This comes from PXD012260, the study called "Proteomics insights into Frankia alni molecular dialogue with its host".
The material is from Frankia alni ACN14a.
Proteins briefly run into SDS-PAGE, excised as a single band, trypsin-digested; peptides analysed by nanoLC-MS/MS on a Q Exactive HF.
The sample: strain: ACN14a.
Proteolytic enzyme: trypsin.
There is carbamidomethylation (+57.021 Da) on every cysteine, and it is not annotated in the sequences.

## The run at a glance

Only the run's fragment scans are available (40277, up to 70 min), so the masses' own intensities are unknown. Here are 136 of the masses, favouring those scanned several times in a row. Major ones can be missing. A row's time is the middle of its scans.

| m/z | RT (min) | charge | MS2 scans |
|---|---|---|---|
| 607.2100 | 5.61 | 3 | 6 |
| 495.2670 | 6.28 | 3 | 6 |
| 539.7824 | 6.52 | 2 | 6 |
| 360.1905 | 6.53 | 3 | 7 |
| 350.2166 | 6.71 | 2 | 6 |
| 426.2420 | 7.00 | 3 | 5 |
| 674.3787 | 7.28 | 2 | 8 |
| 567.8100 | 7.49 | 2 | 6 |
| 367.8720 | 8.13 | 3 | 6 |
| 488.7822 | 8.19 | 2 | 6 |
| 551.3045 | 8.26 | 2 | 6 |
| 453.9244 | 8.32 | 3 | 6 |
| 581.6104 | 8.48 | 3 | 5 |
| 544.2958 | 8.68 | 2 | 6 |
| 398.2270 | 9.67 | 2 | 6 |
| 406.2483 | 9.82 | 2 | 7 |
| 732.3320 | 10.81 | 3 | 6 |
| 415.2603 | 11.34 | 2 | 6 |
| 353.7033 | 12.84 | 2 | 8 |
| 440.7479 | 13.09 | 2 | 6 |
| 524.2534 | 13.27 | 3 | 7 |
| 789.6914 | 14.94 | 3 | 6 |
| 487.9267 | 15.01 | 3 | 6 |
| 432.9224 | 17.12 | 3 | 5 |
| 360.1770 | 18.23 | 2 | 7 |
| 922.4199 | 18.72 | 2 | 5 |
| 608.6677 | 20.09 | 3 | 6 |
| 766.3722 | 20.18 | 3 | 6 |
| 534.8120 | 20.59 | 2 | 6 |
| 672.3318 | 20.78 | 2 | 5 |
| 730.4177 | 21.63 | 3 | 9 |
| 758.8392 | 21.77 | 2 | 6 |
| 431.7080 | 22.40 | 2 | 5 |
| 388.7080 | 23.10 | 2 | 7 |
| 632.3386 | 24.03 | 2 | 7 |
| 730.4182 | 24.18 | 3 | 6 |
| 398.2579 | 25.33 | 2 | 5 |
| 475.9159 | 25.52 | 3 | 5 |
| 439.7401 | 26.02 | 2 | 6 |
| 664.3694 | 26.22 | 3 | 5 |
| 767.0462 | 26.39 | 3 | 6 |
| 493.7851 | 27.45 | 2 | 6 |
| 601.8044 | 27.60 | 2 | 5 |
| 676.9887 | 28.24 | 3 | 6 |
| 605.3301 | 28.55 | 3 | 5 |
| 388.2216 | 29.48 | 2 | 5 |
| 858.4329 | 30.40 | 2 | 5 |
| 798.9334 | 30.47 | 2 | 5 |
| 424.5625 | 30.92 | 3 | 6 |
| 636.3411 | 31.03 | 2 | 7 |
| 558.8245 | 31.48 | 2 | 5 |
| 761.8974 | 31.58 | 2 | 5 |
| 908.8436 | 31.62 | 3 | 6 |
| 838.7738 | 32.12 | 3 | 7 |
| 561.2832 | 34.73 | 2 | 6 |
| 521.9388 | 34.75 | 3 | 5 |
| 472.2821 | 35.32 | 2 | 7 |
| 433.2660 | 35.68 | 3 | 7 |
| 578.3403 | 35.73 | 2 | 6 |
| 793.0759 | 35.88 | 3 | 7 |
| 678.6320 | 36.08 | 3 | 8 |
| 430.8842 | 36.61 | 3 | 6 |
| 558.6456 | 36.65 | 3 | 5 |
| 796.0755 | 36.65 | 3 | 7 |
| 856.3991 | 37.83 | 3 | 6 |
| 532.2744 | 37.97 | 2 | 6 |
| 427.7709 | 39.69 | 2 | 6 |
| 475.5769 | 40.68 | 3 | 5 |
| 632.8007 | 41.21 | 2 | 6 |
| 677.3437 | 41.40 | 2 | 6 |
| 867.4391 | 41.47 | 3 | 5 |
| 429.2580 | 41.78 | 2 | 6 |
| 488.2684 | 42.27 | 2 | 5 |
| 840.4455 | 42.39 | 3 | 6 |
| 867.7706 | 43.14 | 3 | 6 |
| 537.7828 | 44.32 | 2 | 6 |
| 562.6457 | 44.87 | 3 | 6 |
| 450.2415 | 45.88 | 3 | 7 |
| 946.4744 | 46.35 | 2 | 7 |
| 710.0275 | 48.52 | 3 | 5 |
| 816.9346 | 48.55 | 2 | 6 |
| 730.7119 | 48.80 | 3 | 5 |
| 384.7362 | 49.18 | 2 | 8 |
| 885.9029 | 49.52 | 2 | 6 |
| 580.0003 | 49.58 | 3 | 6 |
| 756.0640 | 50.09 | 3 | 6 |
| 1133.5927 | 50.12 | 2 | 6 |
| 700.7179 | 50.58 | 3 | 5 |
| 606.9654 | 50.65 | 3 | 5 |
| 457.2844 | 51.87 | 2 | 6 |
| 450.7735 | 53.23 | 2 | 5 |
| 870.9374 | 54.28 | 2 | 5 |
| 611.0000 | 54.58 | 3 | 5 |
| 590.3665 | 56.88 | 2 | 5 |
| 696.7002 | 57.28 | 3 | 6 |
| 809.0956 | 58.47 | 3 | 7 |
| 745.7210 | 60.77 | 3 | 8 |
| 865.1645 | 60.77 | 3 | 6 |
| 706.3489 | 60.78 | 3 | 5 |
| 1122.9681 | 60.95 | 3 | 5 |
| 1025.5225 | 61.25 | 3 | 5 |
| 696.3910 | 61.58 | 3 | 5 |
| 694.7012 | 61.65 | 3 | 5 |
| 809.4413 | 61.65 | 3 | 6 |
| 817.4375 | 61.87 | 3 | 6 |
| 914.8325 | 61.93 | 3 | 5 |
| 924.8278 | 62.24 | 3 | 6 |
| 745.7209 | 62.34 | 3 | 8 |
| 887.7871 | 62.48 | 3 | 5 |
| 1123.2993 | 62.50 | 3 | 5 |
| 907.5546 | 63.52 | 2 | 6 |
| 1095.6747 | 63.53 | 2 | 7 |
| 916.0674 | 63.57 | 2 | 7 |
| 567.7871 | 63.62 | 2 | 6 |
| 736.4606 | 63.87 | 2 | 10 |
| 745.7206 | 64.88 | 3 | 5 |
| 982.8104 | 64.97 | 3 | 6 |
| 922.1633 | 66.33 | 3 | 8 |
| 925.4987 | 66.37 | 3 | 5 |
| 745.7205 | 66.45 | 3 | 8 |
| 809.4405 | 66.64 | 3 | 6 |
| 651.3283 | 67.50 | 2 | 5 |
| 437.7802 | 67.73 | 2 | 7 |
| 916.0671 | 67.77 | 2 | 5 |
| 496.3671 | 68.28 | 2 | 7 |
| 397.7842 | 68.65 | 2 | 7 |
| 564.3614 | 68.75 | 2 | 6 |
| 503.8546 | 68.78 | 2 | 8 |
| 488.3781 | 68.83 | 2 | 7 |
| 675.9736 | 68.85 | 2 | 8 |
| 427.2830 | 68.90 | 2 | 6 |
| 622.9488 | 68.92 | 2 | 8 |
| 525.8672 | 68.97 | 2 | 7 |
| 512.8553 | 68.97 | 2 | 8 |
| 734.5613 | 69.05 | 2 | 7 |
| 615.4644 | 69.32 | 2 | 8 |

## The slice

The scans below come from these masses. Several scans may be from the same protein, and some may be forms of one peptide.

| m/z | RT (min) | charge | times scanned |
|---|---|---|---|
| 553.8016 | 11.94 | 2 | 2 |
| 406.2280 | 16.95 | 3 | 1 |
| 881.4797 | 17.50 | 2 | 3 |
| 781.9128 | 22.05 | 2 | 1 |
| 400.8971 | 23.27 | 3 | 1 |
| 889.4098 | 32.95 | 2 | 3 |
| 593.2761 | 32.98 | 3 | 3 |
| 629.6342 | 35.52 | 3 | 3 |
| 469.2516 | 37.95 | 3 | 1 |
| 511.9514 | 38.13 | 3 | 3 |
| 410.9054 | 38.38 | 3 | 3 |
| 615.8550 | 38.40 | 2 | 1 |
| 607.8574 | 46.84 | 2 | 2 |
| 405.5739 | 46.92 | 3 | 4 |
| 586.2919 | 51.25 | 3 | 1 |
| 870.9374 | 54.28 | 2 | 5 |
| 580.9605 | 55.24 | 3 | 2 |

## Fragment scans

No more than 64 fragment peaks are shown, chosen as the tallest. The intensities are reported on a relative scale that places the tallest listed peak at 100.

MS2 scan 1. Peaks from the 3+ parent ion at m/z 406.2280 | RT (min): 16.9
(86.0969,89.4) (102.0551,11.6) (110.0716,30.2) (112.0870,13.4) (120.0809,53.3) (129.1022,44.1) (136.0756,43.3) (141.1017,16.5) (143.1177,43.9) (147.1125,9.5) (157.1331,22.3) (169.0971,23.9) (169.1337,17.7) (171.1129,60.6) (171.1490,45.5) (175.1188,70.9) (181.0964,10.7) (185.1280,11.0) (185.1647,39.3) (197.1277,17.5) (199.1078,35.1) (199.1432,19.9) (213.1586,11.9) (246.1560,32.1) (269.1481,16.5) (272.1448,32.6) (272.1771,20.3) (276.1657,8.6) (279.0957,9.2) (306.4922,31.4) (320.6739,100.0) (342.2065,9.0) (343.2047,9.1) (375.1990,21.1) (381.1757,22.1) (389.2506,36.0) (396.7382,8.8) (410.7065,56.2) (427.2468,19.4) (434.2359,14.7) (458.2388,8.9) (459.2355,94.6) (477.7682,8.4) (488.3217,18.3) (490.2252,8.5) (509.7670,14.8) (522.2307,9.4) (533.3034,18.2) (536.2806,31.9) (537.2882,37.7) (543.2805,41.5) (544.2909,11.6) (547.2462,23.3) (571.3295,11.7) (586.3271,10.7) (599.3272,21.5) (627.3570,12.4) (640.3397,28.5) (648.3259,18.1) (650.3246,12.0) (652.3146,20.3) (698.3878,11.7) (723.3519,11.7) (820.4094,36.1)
Peptide candidates:
#1 VVTPAVKAEM(+15.99)R (fairly confident, 90%)
Fragment matches: 175.1188 is y1; 522.2307 is y4; 650.3246 is y5; 375.1990 is y6²⁺; 509.7670 is y9²⁺; 199.1432 is b2; 586.3271 is y5-CH4SO; 477.7682 is y9-CH4SO²⁺; 171.1490 is a2; 102.0551 is E immonium; 112.0870 is R-NH3 immonium

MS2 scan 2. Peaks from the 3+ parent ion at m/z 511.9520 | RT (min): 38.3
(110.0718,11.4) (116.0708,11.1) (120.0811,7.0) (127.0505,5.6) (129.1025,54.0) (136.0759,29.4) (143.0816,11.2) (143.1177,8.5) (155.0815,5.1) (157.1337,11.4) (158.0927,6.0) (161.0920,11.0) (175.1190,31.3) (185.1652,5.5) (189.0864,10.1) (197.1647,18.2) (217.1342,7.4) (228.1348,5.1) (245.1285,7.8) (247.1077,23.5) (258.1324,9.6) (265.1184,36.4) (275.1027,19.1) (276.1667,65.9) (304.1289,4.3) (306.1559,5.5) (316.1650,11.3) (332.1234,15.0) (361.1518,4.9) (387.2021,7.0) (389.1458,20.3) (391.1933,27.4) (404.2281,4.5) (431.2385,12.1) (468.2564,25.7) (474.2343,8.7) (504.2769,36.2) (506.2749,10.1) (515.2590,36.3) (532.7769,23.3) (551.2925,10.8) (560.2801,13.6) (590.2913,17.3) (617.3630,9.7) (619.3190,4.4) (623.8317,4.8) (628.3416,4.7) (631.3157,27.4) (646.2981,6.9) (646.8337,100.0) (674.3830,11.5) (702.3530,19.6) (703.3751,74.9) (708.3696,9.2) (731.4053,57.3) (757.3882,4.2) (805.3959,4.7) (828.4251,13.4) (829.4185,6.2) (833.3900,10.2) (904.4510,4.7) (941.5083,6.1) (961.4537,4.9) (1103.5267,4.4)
Peptide candidates:
#1 KILDEIRDGTFAR (confident, 99%)
Fragment matches: 175.1190 is y1; 551.2925 is y5; 468.2564 is y8²⁺; 532.7769 is y9²⁺; 590.2913 is y10²⁺; 646.8337 is y11²⁺; 703.3751 is y12²⁺; 158.0927 is y1-NH3; 805.3959 is y7-NH3; 506.2749 is parent-NH3³⁺; 120.0811 is F immonium
Probably co-isolated: EYGGLLDTR (2+), giving 276.1667 is y2; 391.1933 is y3; 504.2769 is y4; 617.3630 is y5; 674.3830 is y6; 731.4053 is y7

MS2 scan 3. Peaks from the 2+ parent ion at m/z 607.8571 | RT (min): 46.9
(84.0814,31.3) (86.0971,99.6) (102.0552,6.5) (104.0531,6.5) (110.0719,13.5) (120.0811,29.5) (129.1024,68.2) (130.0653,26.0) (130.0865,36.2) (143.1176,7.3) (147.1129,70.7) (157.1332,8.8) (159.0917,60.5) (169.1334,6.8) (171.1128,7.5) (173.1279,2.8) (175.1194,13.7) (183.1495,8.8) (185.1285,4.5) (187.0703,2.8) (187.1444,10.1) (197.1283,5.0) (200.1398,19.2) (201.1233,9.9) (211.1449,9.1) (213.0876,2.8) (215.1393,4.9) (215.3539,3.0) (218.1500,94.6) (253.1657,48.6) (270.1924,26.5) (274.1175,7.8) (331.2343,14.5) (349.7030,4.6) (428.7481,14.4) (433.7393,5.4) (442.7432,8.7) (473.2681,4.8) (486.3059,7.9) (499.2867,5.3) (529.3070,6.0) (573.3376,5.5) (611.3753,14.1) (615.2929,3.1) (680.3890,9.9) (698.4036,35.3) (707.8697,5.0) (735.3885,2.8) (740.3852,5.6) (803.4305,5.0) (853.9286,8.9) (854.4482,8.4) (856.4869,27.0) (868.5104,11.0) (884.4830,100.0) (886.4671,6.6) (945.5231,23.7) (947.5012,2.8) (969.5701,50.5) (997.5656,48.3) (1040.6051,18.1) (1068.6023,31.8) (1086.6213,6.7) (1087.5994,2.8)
Peptide candidates:
#1 LRPLMSWIAK (confident, 99%)
Fragment matches: 147.1129 is y1; 218.1500 is y2; 331.2343 is y3; 735.3885 is y6; 945.5231 is y8; 473.2681 is y8²⁺; 270.1924 is b2; 611.3753 is b5; 698.4036 is b6; 349.7030 is b6²⁺; 884.4830 is b7; 442.7432 is b7²⁺; 997.5656 is b8; 499.2867 is b8²⁺; 1068.6023 is b9; 129.1024 is y1-H2O; 130.0865 is y1-NH3; 200.1398 is y2-H2O; 201.1233 is y2-NH3; 253.1657 is b2-NH3; 680.3890 is b6-H2O; 433.7393 is b7-H2O²⁺; 856.4869 is a7; 969.5701 is a8; 1040.6051 is a9; 157.1332 is internal-IA-CO; 183.1495 is internal-PL-CO; 185.1285 is internal-IA; 211.1449 is internal-PL; 274.1175 is internal-SW; 615.2929 is internal-PLMSW; 84.0814 is K-NH3 immonium; 86.0971 is L/I immonium; 104.0531 is M immonium; 159.0917 is W immonium

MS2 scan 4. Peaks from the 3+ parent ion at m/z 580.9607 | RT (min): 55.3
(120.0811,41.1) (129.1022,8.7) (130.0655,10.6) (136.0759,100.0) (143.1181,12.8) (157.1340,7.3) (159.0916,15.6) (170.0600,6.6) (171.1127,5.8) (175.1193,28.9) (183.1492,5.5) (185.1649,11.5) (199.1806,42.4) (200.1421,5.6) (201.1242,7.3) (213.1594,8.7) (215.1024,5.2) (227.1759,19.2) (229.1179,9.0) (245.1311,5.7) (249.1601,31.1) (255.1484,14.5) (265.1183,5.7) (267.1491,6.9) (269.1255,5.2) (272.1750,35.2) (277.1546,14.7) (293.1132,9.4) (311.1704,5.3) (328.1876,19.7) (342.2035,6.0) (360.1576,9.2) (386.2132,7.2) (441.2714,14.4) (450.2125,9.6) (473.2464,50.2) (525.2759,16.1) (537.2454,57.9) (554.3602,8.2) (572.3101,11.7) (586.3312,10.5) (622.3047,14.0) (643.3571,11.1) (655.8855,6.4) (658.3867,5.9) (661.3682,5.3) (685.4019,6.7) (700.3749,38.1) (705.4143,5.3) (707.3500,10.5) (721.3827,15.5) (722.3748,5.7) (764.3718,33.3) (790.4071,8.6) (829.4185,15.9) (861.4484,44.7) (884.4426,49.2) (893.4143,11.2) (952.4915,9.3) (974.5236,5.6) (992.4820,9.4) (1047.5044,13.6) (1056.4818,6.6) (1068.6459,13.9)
Peptide candidates:
#1 LIVDLMYEGGISQM(+15.99)R (confident, 99%)
Fragment matches: 175.1193 is y1; 450.2125 is y3; 537.2454 is y4; 269.1255 is y4²⁺; 707.3500 is y6; 764.3718 is y7; 893.4143 is y8; 1056.4818 is y9; 227.1759 is b2; 441.2714 is b4; 554.3602 is b5; 685.4019 is b6; 386.2132 is y3-CH4SO; 473.2464 is y4-CH4SO; 586.3312 is y5-CH4SO; 643.3571 is y6-CH4SO; 700.3749 is y7-CH4SO; 829.4185 is y8-CH4SO; 992.4820 is y9-CH4SO; 199.1806 is a2; 328.1876 is internal-IVD; 360.1576 is internal-DLM; 136.0759 is Y immonium

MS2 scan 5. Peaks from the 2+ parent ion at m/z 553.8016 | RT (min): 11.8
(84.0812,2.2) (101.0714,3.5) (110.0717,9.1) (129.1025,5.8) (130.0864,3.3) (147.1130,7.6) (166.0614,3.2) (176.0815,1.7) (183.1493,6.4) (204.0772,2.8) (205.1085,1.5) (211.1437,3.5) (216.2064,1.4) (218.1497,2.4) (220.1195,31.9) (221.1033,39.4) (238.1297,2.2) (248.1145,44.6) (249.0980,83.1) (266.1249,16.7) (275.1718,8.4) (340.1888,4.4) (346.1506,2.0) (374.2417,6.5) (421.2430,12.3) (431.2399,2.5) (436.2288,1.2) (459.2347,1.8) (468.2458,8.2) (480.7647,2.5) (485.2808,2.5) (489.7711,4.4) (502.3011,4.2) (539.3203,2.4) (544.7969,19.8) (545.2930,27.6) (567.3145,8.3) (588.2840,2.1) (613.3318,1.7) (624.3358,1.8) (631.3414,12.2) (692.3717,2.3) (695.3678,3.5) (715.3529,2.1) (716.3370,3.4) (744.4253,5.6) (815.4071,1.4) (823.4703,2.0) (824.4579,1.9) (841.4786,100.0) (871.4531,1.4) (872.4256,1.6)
Peptide candidates:
#1 QHPIEQVGAK (confident, 99%)
Fragment matches: 147.1130 is y1; 218.1497 is y2; 275.1718 is y3; 374.2417 is y4; 502.3011 is y5; 631.3414 is y6; 744.4253 is y7; 841.4786 is y8; 421.2430 is y8²⁺; 489.7711 is y9²⁺; 266.1249 is b2; 129.1025 is y1-H2O; 130.0864 is y1-NH3; 613.3318 is y6-H2O; 823.4703 is y8-H2O; 824.4579 is y8-NH3; 480.7647 is y9-H2O²⁺; 248.1145 is b2-H2O; 249.0980 is b2-NH3; 346.1506 is b3-NH3; 459.2347 is b4-NH3; 588.2840 is b5-NH3; 715.3529 is b6-H2O; 716.3370 is b6-NH3; 815.4071 is b7-NH3; 872.4256 is b8-NH3; 436.2288 is b8-H2O²⁺; 101.0714 is a1; 238.1297 is a2; 544.7969 is parent-H2O²⁺; 545.2930 is parent-NH3²⁺; 183.1493 is internal-PI-CO; 211.1437 is internal-PI; 340.1888 is internal-PIE; 468.2458 is internal-PIEQ; 567.3145 is internal-PIEQV; 624.3358 is internal-PIEQVG; 84.0812 is K-NH3 immonium; 110.0717 is H immonium

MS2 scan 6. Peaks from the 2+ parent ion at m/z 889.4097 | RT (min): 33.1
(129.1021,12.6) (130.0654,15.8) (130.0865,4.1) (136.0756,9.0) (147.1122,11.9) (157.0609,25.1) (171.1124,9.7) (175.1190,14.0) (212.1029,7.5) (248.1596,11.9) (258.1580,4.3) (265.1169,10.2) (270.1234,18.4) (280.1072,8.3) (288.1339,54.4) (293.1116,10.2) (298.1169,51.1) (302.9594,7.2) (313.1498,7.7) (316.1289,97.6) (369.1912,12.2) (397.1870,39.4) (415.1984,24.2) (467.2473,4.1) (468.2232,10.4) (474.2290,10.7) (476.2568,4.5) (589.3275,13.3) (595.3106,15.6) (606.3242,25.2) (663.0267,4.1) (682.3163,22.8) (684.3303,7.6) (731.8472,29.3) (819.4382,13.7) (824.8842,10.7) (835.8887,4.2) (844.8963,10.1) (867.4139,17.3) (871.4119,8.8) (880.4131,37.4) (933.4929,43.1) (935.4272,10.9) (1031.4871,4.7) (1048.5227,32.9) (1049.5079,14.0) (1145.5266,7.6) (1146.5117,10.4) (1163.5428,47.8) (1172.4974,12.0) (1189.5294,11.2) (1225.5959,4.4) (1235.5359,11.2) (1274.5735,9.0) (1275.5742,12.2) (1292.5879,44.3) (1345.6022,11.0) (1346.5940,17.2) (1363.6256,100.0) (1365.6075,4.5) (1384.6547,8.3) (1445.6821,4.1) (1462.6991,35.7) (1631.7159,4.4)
Peptide candidates:
#1 EWVAEDDNGRPNFTK (confident, 99%)
Fragment matches: 147.1122 is y1; 248.1596 is y2; 606.3242 is y5; 819.4382 is y7; 933.4929 is y8; 467.2473 is y8²⁺; 1048.5227 is y9; 1163.5428 is y10; 1292.5879 is y11; 1363.6256 is y12; 682.3163 is y12²⁺; 1462.6991 is y13; 731.8472 is y13²⁺; 824.8842 is y14²⁺; 316.1289 is b2; 415.1984 is b3; 1172.4974 is b10; 1631.7159 is b14; 129.1021 is y1-H2O; 130.0865 is y1-NH3; 1031.4871 is y9-NH3; 1145.5266 is y10-H2O; 1146.5117 is y10-NH3; 1274.5735 is y11-H2O; 1275.5742 is y11-NH3; 1345.6022 is y12-H2O; 1346.5940 is y12-NH3; 1445.6821 is y13-NH3; 298.1169 is b2-H2O; 397.1870 is b3-H2O; 468.2232 is b4-H2O; 288.1339 is a2; 880.4131 is parent-H2O²⁺; 171.1124 is internal-VA; 212.1029 is internal-PN

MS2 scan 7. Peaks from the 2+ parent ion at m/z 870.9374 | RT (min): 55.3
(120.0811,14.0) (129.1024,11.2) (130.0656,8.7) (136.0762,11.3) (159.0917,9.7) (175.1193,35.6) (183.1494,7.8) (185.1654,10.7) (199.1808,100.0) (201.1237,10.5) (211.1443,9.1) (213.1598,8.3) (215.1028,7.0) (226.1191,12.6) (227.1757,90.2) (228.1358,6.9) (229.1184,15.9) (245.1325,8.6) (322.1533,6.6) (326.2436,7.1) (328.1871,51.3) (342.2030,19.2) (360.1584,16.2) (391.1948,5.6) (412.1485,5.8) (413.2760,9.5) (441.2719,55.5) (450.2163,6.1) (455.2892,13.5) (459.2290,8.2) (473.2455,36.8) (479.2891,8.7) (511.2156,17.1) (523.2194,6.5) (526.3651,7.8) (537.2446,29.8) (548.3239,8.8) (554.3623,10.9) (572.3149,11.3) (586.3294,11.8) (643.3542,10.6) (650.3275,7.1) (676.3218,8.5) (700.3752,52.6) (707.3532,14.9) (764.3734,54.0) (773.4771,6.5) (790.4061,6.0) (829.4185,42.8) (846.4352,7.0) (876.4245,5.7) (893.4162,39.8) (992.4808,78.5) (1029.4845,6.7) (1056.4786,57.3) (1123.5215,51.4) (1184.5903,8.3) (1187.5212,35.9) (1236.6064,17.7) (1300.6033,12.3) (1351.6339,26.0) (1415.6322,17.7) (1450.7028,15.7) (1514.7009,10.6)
Same neutral mass as scan 4, in a different charge state and at about the same time. The peaks in common include that scan's b4, y1, y3, y4, y6, y7, y8 and y9.
Peptide candidates:
#1 LIVDLMYEGGISQM(+15.99)R (confident, 99%)
Fragment matches: 175.1193 is y1; 322.1533 is y2; 450.2163 is y3; 537.2446 is y4; 650.3275 is y5; 707.3532 is y6; 764.3734 is y7; 893.4162 is y8; 1056.4786 is y9; 1187.5212 is y10; 1300.6033 is y11; 1415.6322 is y12; 1514.7009 is y13; 227.1757 is b2; 326.2436 is b3; 441.2719 is b4; 473.2455 is y4-CH4SO; 586.3294 is y5-CH4SO; 643.3542 is y6-CH4SO; 700.3752 is y7-CH4SO; 829.4185 is y8-CH4SO; 992.4808 is y9-CH4SO; 1123.5215 is y10-CH4SO; 1236.6064 is y11-CH4SO; 1351.6339 is y12-CH4SO; 1450.7028 is y13-CH4SO; 199.1808 is a2; 413.2760 is a4; 185.1654 is internal-IV-CO; 201.1237 is internal-IS; 213.1598 is internal-IV; 215.1028 is internal-VD; 228.1358 is internal-GGI; 229.1184 is internal-DL; 245.1325 is internal-LM; 328.1871 is internal-IVD; 360.1584 is internal-DLM; 459.2290 is internal-VDLM; 523.2194 is internal-DLMY; 136.0762 is Y immonium

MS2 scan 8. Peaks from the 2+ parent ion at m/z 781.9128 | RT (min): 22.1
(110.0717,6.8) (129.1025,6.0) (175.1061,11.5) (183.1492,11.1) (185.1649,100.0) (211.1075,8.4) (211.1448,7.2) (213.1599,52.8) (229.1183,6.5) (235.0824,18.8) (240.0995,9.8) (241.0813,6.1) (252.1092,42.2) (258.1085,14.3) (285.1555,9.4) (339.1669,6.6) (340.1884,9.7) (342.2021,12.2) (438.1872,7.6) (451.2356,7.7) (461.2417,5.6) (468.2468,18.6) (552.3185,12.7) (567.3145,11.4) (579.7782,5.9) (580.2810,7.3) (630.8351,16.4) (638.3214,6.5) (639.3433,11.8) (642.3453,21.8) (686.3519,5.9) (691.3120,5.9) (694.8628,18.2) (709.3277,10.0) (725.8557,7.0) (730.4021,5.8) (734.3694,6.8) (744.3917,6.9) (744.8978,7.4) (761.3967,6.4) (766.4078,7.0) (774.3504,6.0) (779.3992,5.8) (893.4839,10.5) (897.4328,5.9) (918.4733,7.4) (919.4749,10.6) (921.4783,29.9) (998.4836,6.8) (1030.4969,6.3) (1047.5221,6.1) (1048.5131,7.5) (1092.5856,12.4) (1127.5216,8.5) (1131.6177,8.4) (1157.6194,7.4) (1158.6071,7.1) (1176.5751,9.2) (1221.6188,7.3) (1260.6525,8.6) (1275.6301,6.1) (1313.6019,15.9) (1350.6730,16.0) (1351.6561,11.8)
Peptide candidates:
#1 LVEEGKQHPIEQVG (confident, 99%)
Fragment matches: 175.1061 is y2; 642.3453 is y6; 779.3992 is y7; 1092.5856 is y10; 1221.6188 is y11; 1350.6730 is y12; 213.1599 is b2; 342.2021 is b3; 921.4783 is b8; 461.2417 is b8²⁺; 1131.6177 is b10; 1260.6525 is b11; 630.8351 is b11²⁺; 694.8628 is b12²⁺; 744.3917 is b13²⁺; 285.1555 is y3-H2O; 761.3967 is y7-H2O; 639.3433 is b6-NH3; 766.4078 is b7-H2O; 686.3519 is b12-NH3²⁺; 185.1649 is a2; 893.4839 is a8; 183.1492 is internal-PI-CO; 211.1075 is internal-VE-H2O; 211.1448 is internal-PI; 229.1183 is internal-VE; 240.0995 is internal-EQ-H2O; 258.1085 is internal-EQ; 340.1884 is internal-PIE; 468.2468 is internal-PIEQ; 567.3145 is internal-PIEQV; 110.0717 is H immonium; 744.8978 is b13²⁺+i

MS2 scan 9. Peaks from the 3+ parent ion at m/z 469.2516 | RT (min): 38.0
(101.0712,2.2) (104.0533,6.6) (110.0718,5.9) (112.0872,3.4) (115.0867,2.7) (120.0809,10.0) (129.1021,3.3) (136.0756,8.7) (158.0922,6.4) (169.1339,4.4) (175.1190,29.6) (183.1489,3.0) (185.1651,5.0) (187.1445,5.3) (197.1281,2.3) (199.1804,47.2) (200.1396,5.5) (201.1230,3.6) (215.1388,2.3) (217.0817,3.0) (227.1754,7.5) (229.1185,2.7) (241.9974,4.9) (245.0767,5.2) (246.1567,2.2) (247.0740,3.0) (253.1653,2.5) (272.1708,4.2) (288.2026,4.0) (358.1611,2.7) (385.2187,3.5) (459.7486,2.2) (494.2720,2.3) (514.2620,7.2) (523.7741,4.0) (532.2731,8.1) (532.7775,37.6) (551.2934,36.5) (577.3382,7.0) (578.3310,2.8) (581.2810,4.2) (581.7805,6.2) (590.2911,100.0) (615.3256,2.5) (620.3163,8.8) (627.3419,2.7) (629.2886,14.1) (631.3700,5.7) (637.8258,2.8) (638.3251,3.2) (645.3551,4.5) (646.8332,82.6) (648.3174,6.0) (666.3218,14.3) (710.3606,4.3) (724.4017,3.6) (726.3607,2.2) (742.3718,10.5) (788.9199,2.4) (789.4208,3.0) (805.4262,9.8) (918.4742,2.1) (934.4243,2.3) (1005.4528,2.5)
Relative to scan 2, the neutral mass is about 128.10 Da lighter. Shared peaks include scan 2's y1, y5, y9²⁺, y10²⁺ and y11²⁺.
Peptide candidates:
#1 ILDEIRDGTFAR (confident, 99%)
Fragment matches: 175.1190 is y1; 246.1567 is y2; 494.2720 is y4; 551.2934 is y5; 666.3218 is y6; 532.7775 is y9²⁺; 590.2911 is y10²⁺; 646.8332 is y11²⁺; 227.1754 is b2; 158.0922 is y1-NH3; 918.4742 is y8-NH3; 523.7741 is y9-H2O²⁺; 581.2810 is y10-H2O²⁺; 581.7805 is y10-NH3²⁺; 637.8258 is y11-H2O²⁺; 638.3251 is y11-NH3²⁺; 199.1804 is a2; 201.1230 is internal-LD-CO; 217.0817 is internal-DE-CO; 229.1185 is internal-LD; 245.0767 is internal-DE; 358.1611 is internal-LDE; 385.2187 is internal-IRD; 514.2620 is internal-DEIR; 112.0872 is R-NH3 immonium; 120.0809 is F immonium

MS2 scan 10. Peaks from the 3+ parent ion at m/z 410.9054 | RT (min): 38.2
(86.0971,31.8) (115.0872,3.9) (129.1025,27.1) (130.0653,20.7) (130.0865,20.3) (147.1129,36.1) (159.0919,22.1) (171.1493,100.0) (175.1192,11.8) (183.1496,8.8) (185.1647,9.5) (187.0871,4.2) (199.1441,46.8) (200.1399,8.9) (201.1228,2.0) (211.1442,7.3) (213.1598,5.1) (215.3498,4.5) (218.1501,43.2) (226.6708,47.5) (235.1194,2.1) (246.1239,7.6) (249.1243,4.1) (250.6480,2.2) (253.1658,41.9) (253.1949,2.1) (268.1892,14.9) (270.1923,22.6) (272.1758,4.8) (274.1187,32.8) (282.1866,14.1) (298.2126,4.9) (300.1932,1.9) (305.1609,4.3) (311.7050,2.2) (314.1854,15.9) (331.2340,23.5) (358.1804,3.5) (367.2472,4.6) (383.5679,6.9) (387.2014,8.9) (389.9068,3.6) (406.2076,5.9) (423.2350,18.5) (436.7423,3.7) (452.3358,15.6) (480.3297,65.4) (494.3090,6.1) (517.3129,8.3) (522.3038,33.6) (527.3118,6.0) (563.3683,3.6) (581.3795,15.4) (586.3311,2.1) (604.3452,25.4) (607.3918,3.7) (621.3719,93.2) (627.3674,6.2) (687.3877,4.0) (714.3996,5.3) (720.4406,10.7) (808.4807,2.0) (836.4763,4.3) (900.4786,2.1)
Against scan 3, the neutral mass is about 15.99 Da heavier. Shared peaks include scan 3's b2, y1, y2 and y3. Shifted by that mass: that scan's b5 to 627.3674, b6 to 714.3996, b7 to 900.4786.
Peptide candidates:
#1 LRPLM(+15.99)SWIAK (confident, 99%)
Fragment matches: 147.1129 is y1; 218.1501 is y2; 331.2340 is y3; 517.3129 is y4; 604.3452 is y5; 270.1923 is b2; 367.2472 is b3; 480.3297 is b4; 627.3674 is b5; 314.1854 is b5²⁺; 714.3996 is b6; 900.4786 is b7; 129.1025 is y1-H2O; 130.0865 is y1-NH3; 200.1399 is y2-H2O; 201.1228 is y2-NH3; 250.6480 is y4-NH3²⁺; 586.3311 is y5-H2O; 687.3877 is y6-CH4SO; 253.1658 is b2-NH3; 175.1192 is b3-H2O²⁺; 563.3683 is b5-CH4SO; 836.4763 is b7-CH4SO; 452.3358 is a4; 358.1804 is internal-PLM(+15.99); 387.2014 is internal-SWI; 86.0971 is L/I immonium; 159.0919 is W immonium
Probably co-isolated: VVVVTFR (2+), giving 199.1441 is b2; 298.2126 is b3; 423.2350 is y3; 522.3038 is y4; 621.3719 is y5; 720.4406 is y6

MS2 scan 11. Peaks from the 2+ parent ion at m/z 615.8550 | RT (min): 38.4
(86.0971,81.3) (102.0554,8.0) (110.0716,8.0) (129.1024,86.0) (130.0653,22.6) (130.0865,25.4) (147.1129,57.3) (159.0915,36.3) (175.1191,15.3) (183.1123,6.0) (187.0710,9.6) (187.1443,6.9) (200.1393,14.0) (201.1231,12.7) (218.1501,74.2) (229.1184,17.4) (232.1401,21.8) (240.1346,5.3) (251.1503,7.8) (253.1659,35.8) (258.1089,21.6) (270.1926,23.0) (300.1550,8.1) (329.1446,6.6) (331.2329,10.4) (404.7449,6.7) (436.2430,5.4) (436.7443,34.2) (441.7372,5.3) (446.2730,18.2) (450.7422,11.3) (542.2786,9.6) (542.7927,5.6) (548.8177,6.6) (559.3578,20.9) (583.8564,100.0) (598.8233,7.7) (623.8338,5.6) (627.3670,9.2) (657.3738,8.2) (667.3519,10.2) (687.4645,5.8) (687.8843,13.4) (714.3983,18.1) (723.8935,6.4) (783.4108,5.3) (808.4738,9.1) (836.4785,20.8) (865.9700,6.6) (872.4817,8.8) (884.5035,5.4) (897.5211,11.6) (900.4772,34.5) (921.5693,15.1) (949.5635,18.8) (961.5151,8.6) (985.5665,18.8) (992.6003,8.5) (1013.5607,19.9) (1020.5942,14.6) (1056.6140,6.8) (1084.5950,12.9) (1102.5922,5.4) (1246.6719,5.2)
The same neutral mass as scan 10, at another charge and at about the same time. Shared peaks include that scan's b2, b5, b6, b7, y1, y2 and y3.
Peptide candidates:
#1 LRPLM(+15.99)SWIAK (confident, 99%)
Fragment matches: 147.1129 is y1; 218.1501 is y2; 331.2329 is y3; 961.5151 is y8; 270.1926 is b2; 627.3670 is b5; 714.3983 is b6; 900.4772 is b7; 450.7422 is b7²⁺; 1013.5607 is b8; 1084.5950 is b9; 129.1024 is y1-H2O; 130.0865 is y1-NH3; 200.1393 is y2-H2O; 201.1231 is y2-NH3; 897.5211 is y8-CH4SO; 253.1659 is b2-NH3; 836.4785 is b7-CH4SO; 441.7372 is b7-H2O²⁺; 949.5635 is b8-CH4SO; 1020.5942 is b9-CH4SO; 872.4817 is a7; 985.5665 is a8; 583.8564 is parent-CH4SO²⁺; 86.0971 is L/I immonium; 159.0915 is W immonium

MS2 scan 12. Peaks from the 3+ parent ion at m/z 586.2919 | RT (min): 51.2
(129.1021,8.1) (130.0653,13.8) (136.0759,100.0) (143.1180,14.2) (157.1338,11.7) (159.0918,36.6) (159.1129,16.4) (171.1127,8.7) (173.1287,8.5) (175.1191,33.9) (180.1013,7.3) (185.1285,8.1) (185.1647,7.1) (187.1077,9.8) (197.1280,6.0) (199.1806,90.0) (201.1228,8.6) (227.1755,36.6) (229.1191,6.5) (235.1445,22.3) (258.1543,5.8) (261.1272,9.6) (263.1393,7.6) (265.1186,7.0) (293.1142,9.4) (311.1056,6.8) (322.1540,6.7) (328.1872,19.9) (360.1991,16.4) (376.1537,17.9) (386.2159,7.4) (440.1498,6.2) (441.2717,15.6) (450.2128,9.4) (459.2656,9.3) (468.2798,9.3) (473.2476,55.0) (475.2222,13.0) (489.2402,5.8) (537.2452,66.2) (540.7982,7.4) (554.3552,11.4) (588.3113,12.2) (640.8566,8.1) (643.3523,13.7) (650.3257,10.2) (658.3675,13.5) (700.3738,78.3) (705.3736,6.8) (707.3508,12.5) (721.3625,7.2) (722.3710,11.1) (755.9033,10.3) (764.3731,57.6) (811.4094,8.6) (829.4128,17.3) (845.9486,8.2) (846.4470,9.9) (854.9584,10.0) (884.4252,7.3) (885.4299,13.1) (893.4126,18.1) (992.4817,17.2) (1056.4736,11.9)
Against scan 4, this peptide measures about 15.99 Da heavier. Recurring here: that scan's b5, y1, y3, y4, y6, y7, y8 and y9.
Peptide candidates:
#1 LIVDLM(+15.99)YEGGISQM(+15.99)R (confident, 99%)
Fragment matches: 175.1191 is y1; 322.1540 is y2; 450.2128 is y3; 537.2452 is y4; 650.3257 is y5; 707.3508 is y6; 764.3731 is y7; 893.4126 is y8; 1056.4736 is y9; 227.1755 is b2; 441.2717 is b4; 554.3552 is b5; 258.1543 is y2-CH4SO; 386.2159 is y3-CH4SO; 473.2476 is y4-CH4SO; 643.3523 is y6-CH4SO; 700.3738 is y7-CH4SO; 829.4128 is y8-CH4SO; 992.4817 is y9-CH4SO; 846.4470 is b7-H2O; 199.1806 is a2; 143.1180 is internal-GI-CO; 171.1127 is internal-GI; 173.1287 is internal-IS-CO; 201.1228 is internal-IS; 229.1191 is internal-DL; 261.1272 is internal-LM(+15.99); 265.1186 is internal-YE-CO; 293.1142 is internal-YE; 311.1056 is internal-M(+15.99)Y; 328.1872 is internal-IVD; 376.1537 is internal-DLM(+15.99); 440.1498 is internal-M(+15.99)YE; 475.2222 is internal-VDLM(+15.99); 136.0759 is Y immonium

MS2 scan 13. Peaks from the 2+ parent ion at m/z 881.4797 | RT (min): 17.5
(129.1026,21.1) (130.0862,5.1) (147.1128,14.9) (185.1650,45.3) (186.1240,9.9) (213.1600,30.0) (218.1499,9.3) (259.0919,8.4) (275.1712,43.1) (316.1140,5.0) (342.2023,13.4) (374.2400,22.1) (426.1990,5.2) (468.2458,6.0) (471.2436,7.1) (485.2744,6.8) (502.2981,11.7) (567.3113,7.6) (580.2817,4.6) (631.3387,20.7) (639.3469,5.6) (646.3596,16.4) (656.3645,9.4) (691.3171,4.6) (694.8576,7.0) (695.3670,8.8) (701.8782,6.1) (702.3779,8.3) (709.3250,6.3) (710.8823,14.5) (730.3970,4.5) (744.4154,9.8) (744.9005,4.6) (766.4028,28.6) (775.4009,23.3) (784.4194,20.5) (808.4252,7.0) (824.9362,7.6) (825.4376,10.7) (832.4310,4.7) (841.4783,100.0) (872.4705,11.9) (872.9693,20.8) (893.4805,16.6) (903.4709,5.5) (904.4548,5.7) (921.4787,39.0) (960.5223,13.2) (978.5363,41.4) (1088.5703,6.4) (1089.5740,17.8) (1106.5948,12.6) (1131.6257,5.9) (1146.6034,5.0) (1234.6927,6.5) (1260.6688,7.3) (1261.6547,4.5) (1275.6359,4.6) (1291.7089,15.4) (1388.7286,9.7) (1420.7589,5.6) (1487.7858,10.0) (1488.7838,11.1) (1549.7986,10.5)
Against scan 8, the neutral mass is about 199.13 Da heavier. Shared peaks include that scan's b2, b3, b8, b10, b11 and b12²⁺. Shifted by that mass: that scan's y2 to 374.2400 (y4 here), y6 to 841.4783 (y8 here), y7 to 978.5363 (y9 here), y10 to 1291.7089 (y12 here), y11 to 1420.7589 (y13 here).
Peptide candidates:
#1 LVEEGKQHPIEQVGAK (confident, 99%)
Fragment matches: 147.1128 is y1; 218.1499 is y2; 275.1712 is y3; 374.2400 is y4; 502.2981 is y5; 631.3387 is y6; 841.4783 is y8; 978.5363 is y9; 1106.5948 is y10; 1234.6927 is y11; 1291.7089 is y12; 646.3596 is y12²⁺; 1420.7589 is y13; 710.8823 is y13²⁺; 1549.7986 is y14; 775.4009 is y14²⁺; 824.9362 is y15²⁺; 213.1600 is b2; 342.2023 is b3; 471.2436 is b4; 656.3645 is b6; 784.4194 is b7; 921.4787 is b8; 1131.6257 is b10; 1260.6688 is b11; 1388.7286 is b12; 694.8576 is b12²⁺; 1487.7858 is b13; 808.4252 is b15²⁺; 129.1026 is y1-H2O; 130.0862 is y1-NH3; 485.2744 is y5-NH3; 960.5223 is y9-H2O; 1089.5740 is y10-NH3; 701.8782 is y13-H2O²⁺; 766.4028 is b7-H2O; 903.4709 is b8-H2O; 904.4548 is b8-NH3; 185.1650 is a2; 893.4805 is a8; 872.4705 is parent-H2O²⁺; 872.9693 is parent-NH3²⁺; 186.1240 is internal-GK; 259.0919 is internal-EE; 316.1140 is internal-EEG; 468.2458 is internal-PIEQ; 567.3113 is internal-PIEQV; 702.3779 is y13-H2O²⁺+i; 825.4376 is y15²⁺+i; 1488.7838 is b13+i

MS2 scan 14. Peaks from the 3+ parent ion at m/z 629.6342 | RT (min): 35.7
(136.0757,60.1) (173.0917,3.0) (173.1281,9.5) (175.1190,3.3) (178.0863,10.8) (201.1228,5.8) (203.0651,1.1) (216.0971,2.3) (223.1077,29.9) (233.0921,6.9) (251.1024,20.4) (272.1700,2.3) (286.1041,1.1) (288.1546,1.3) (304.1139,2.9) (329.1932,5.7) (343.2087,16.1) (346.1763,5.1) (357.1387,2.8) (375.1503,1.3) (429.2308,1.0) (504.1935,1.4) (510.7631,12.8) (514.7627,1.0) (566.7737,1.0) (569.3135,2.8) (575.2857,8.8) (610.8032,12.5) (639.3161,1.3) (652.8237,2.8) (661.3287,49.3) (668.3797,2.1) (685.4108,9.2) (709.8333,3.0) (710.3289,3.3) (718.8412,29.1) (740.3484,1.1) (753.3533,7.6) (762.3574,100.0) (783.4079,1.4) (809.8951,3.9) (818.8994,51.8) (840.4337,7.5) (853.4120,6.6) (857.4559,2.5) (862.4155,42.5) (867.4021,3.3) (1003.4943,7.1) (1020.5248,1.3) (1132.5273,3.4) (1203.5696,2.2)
Peptide candidates:
#1 YSISDTAEYGDVTRGPR (confident, 99%)
Fragment matches: 175.1190 is y1; 272.1700 is y2; 329.1932 is y3; 685.4108 is y6; 343.2087 is y6²⁺; 857.4559 is y8; 429.2308 is y8²⁺; 1020.5248 is y9; 510.7631 is y9²⁺; 575.2857 is y10²⁺; 610.8032 is y11²⁺; 661.3287 is y12²⁺; 718.8412 is y13²⁺; 762.3574 is y14²⁺; 818.8994 is y15²⁺; 862.4155 is y16²⁺; 251.1024 is b2; 569.3135 is y5-NH3; 668.3797 is y6-NH3; 783.4079 is y7-NH3; 840.4337 is y8-NH3; 1003.4943 is y9-NH3; 1132.5273 is y10-NH3; 566.7737 is y10-NH3²⁺; 1203.5696 is y11-NH3; 709.8333 is y13-H2O²⁺; 710.3289 is y13-NH3²⁺; 753.3533 is y14-H2O²⁺; 809.8951 is y15-H2O²⁺; 853.4120 is y16-H2O²⁺; 233.0921 is b2-H2O; 346.1763 is b3-H2O; 223.1077 is a2; 173.0917 is internal-TA; 173.1281 is internal-SI-CO; 201.1228 is internal-SI; 203.0651 is internal-SD; 286.1041 is internal-SDT-H2O; 288.1546 is internal-SIS; 304.1139 is internal-SDT; 375.1503 is internal-SDTA; 136.0757 is Y immonium

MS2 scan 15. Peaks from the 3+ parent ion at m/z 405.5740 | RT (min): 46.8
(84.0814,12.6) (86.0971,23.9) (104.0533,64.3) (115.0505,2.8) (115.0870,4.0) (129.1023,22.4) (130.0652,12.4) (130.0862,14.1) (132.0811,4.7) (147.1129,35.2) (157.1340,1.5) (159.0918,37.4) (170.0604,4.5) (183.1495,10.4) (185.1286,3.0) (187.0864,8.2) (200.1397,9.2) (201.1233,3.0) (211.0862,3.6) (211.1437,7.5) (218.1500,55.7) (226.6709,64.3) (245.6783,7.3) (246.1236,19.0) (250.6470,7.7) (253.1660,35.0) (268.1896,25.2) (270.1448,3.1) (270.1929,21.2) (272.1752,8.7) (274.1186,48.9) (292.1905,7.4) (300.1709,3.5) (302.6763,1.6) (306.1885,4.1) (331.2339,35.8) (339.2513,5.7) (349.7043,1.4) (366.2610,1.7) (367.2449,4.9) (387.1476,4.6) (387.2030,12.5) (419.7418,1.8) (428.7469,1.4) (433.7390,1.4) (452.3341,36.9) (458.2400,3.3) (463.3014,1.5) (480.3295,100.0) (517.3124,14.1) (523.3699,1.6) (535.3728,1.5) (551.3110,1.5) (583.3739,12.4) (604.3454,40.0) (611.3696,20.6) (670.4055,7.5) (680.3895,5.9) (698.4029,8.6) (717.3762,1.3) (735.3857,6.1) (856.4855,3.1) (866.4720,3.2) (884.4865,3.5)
The same neutral mass as scan 3, in a different charge state and at about the same time. Shared peaks include scan 3's b5, b6, b6²⁺, b7, y1, y2, y3 and y6.
Peptide candidates:
#1 LRPLMSWIAK (confident, 99%)
Fragment matches: 147.1129 is y1; 218.1500 is y2; 331.2339 is y3; 517.3124 is y4; 604.3454 is y5; 302.6763 is y5²⁺; 735.3857 is y6; 551.3110 is y9²⁺; 270.1929 is b2; 367.2449 is b3; 480.3295 is b4; 611.3696 is b5; 306.1885 is b5²⁺; 698.4029 is b6; 349.7043 is b6²⁺; 884.4865 is b7; 129.1023 is y1-H2O; 130.0862 is y1-NH3; 200.1397 is y2-H2O; 201.1233 is y2-NH3; 250.6470 is y4-NH3²⁺; 717.3762 is y6-H2O; 253.1660 is b2-NH3; 463.3014 is b4-NH3; 680.3895 is b6-H2O; 866.4720 is b7-H2O; 433.7390 is b7-H2O²⁺; 339.2513 is a3; 452.3341 is a4; 583.3739 is a5; 670.4055 is a6; 856.4855 is a7; 157.1340 is internal-IA-CO; 183.1495 is internal-PL-CO; 185.1286 is internal-IA; 211.1437 is internal-PL; 246.1236 is internal-SW-CO; 272.1752 is internal-WI-CO; 274.1186 is internal-SW; 300.1709 is internal-WI; 387.2030 is internal-SWI; 458.2400 is internal-SWIA; 84.0814 is K-NH3 immonium; 86.0971 is L/I immonium; 104.0533 is M immonium; 159.0918 is W immonium

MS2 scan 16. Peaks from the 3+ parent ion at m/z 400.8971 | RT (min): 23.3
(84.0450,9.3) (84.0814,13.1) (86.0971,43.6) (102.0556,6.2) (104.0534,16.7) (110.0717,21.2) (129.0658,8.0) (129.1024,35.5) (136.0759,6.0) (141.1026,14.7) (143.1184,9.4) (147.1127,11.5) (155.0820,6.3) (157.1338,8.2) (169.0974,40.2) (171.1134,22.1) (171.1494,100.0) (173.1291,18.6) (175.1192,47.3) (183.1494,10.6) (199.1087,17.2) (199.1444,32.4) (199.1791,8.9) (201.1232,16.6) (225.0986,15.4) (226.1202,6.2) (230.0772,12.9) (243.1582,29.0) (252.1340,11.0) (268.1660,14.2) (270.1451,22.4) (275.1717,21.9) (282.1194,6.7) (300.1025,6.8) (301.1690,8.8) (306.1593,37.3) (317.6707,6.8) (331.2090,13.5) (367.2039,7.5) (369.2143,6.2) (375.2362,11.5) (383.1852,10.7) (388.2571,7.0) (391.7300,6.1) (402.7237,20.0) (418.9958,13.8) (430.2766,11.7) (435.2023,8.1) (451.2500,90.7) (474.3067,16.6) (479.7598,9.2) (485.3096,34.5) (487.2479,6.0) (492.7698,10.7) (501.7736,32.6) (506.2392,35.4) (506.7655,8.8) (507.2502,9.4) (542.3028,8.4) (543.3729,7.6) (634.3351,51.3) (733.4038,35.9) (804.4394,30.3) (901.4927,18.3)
Compared with scan 1, the neutral mass is about 15.99 Da lighter. Recurring here: that scan's b2 and y1. Shifted by that mass, divided by the ion's charge: scan 1's y4 to 506.2392, y5 to 634.3351, y6²⁺ to 367.2039, y9²⁺ to 501.7736.
Peptide candidates:
#1 VVTPAVKAEMR (confident, 99%)
Fragment matches: 175.1192 is y1; 306.1593 is y2; 435.2023 is y3; 506.2392 is y4; 634.3351 is y5; 317.6707 is y5²⁺; 733.4038 is y6; 367.2039 is y6²⁺; 804.4394 is y7; 402.7237 is y7²⁺; 901.4927 is y8; 451.2500 is y8²⁺; 301.1690 is y8³⁺; 501.7736 is y9²⁺; 199.1444 is b2; 492.7698 is y9-H2O²⁺; 542.3028 is y10-H2O²⁺; 171.1494 is a2; 141.1026 is internal-PA-CO; 143.1184 is internal-AV-CO; 169.0974 is internal-PA; 171.1134 is internal-AV; 173.1291 is internal-VT-CO; 199.1087 is internal-TP; 201.1232 is internal-VT; 252.1340 is internal-TPA-H2O; 268.1660 is internal-PAV; 270.1451 is internal-TPA; 369.2143 is internal-VTPA; 84.0450 is E-H2O immonium; 84.0814 is K-NH3 immonium; 102.0556 is E immonium; 104.0534 is M immonium

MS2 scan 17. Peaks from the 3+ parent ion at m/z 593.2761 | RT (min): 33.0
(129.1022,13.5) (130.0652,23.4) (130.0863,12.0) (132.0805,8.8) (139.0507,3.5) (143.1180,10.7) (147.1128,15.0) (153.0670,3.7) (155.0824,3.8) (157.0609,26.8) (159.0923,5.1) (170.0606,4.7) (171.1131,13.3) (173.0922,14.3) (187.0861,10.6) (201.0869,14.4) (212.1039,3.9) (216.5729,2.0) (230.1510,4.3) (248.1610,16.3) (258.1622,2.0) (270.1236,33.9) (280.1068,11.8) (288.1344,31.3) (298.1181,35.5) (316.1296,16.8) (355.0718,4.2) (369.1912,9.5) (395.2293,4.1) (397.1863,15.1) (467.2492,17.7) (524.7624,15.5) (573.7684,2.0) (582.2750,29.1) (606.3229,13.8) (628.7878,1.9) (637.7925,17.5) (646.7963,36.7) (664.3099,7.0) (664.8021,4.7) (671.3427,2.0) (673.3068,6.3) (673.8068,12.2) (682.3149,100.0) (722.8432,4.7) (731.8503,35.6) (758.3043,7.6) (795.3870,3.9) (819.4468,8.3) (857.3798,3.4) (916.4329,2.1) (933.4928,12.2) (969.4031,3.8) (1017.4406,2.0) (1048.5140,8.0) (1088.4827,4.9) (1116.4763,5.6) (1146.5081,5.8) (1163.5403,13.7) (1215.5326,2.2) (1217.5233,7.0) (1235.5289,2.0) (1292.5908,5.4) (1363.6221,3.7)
Same neutral mass as scan 6, in a different charge state and at about the same time. The peaks in common include that scan's y8, y8²⁺, y9, y10, y11, y12, y12²⁺ and y13²⁺.
Peptide candidates:
#1 EWVAEDDNGRPNFTK (confident, 99%)
Fragment matches: 147.1128 is y1; 248.1610 is y2; 395.2293 is y3; 606.3229 is y5; 819.4468 is y7; 933.4928 is y8; 467.2492 is y8²⁺; 1048.5140 is y9; 524.7624 is y9²⁺; 1163.5403 is y10; 582.2750 is y10²⁺; 1292.5908 is y11; 646.7963 is y11²⁺; 1363.6221 is y12; 682.3149 is y12²⁺; 731.8503 is y13²⁺; 316.1296 is b2; 129.1022 is y1-H2O; 130.0863 is y1-NH3; 230.1510 is y2-H2O; 1146.5081 is y10-NH3; 573.7684 is y10-NH3²⁺; 637.7925 is y11-H2O²⁺; 673.3068 is y12-H2O²⁺; 673.8068 is y12-NH3²⁺; 722.8432 is y13-H2O²⁺; 298.1181 is b2-H2O; 397.1863 is b3-H2O; 288.1344 is a2; 143.1180 is internal-VA-CO; 171.1131 is internal-VA; 173.0922 is internal-AE-CO; 201.0869 is internal-AE; 212.1039 is internal-PN; 159.0923 is W immonium

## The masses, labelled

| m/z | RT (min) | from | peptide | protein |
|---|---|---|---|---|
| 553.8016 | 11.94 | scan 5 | QHPIEQVGAK | ilvC |
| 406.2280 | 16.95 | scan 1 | VVTPAVKAEM(+15.99)R | ilvC |
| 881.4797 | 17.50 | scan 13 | LVEEGKQHPIEQVGAK | ilvC |
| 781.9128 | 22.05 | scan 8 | LVEEGKQHPIEQVG | ilvC |
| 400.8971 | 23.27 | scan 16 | VVTPAVKAEMR | ilvC |
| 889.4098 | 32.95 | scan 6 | EWVAEDDNGRPNFTK | ilvC |
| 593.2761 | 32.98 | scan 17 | EWVAEDDNGRPNFTK | ilvC |
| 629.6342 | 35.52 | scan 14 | YSISDTAEYGDVTRGPR | ilvC |
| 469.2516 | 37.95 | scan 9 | ILDEIRDGTFAR | ilvC |
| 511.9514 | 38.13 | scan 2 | KILDEIRDGTFAR | ilvC |
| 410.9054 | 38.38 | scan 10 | LRPLM(+15.99)SWIAK | ilvC |
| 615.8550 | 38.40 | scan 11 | LRPLM(+15.99)SWIAK | ilvC |
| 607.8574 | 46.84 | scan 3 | LRPLMSWIAK | ilvC |
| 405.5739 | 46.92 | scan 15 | LRPLMSWIAK | ilvC |
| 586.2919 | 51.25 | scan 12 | LIVDLM(+15.99)YEGGISQM(+15.99)R | ilvC |
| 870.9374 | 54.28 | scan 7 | LIVDLMYEGGISQM(+15.99)R | ilvC |
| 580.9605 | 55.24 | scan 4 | LIVDLMYEGGISQM(+15.99)R | ilvC |

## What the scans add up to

- Scans 1, 2, 3, 4, 5, 6, 7, 8, 9, 10, 11, 12, 13, 14, 15, 16 and 17: 10 peptides of Ketol-acid reductoisomerase (NADP(+)) (ilvC, Q0RDI8). These scans cover residues 234-330 of its 330 residues.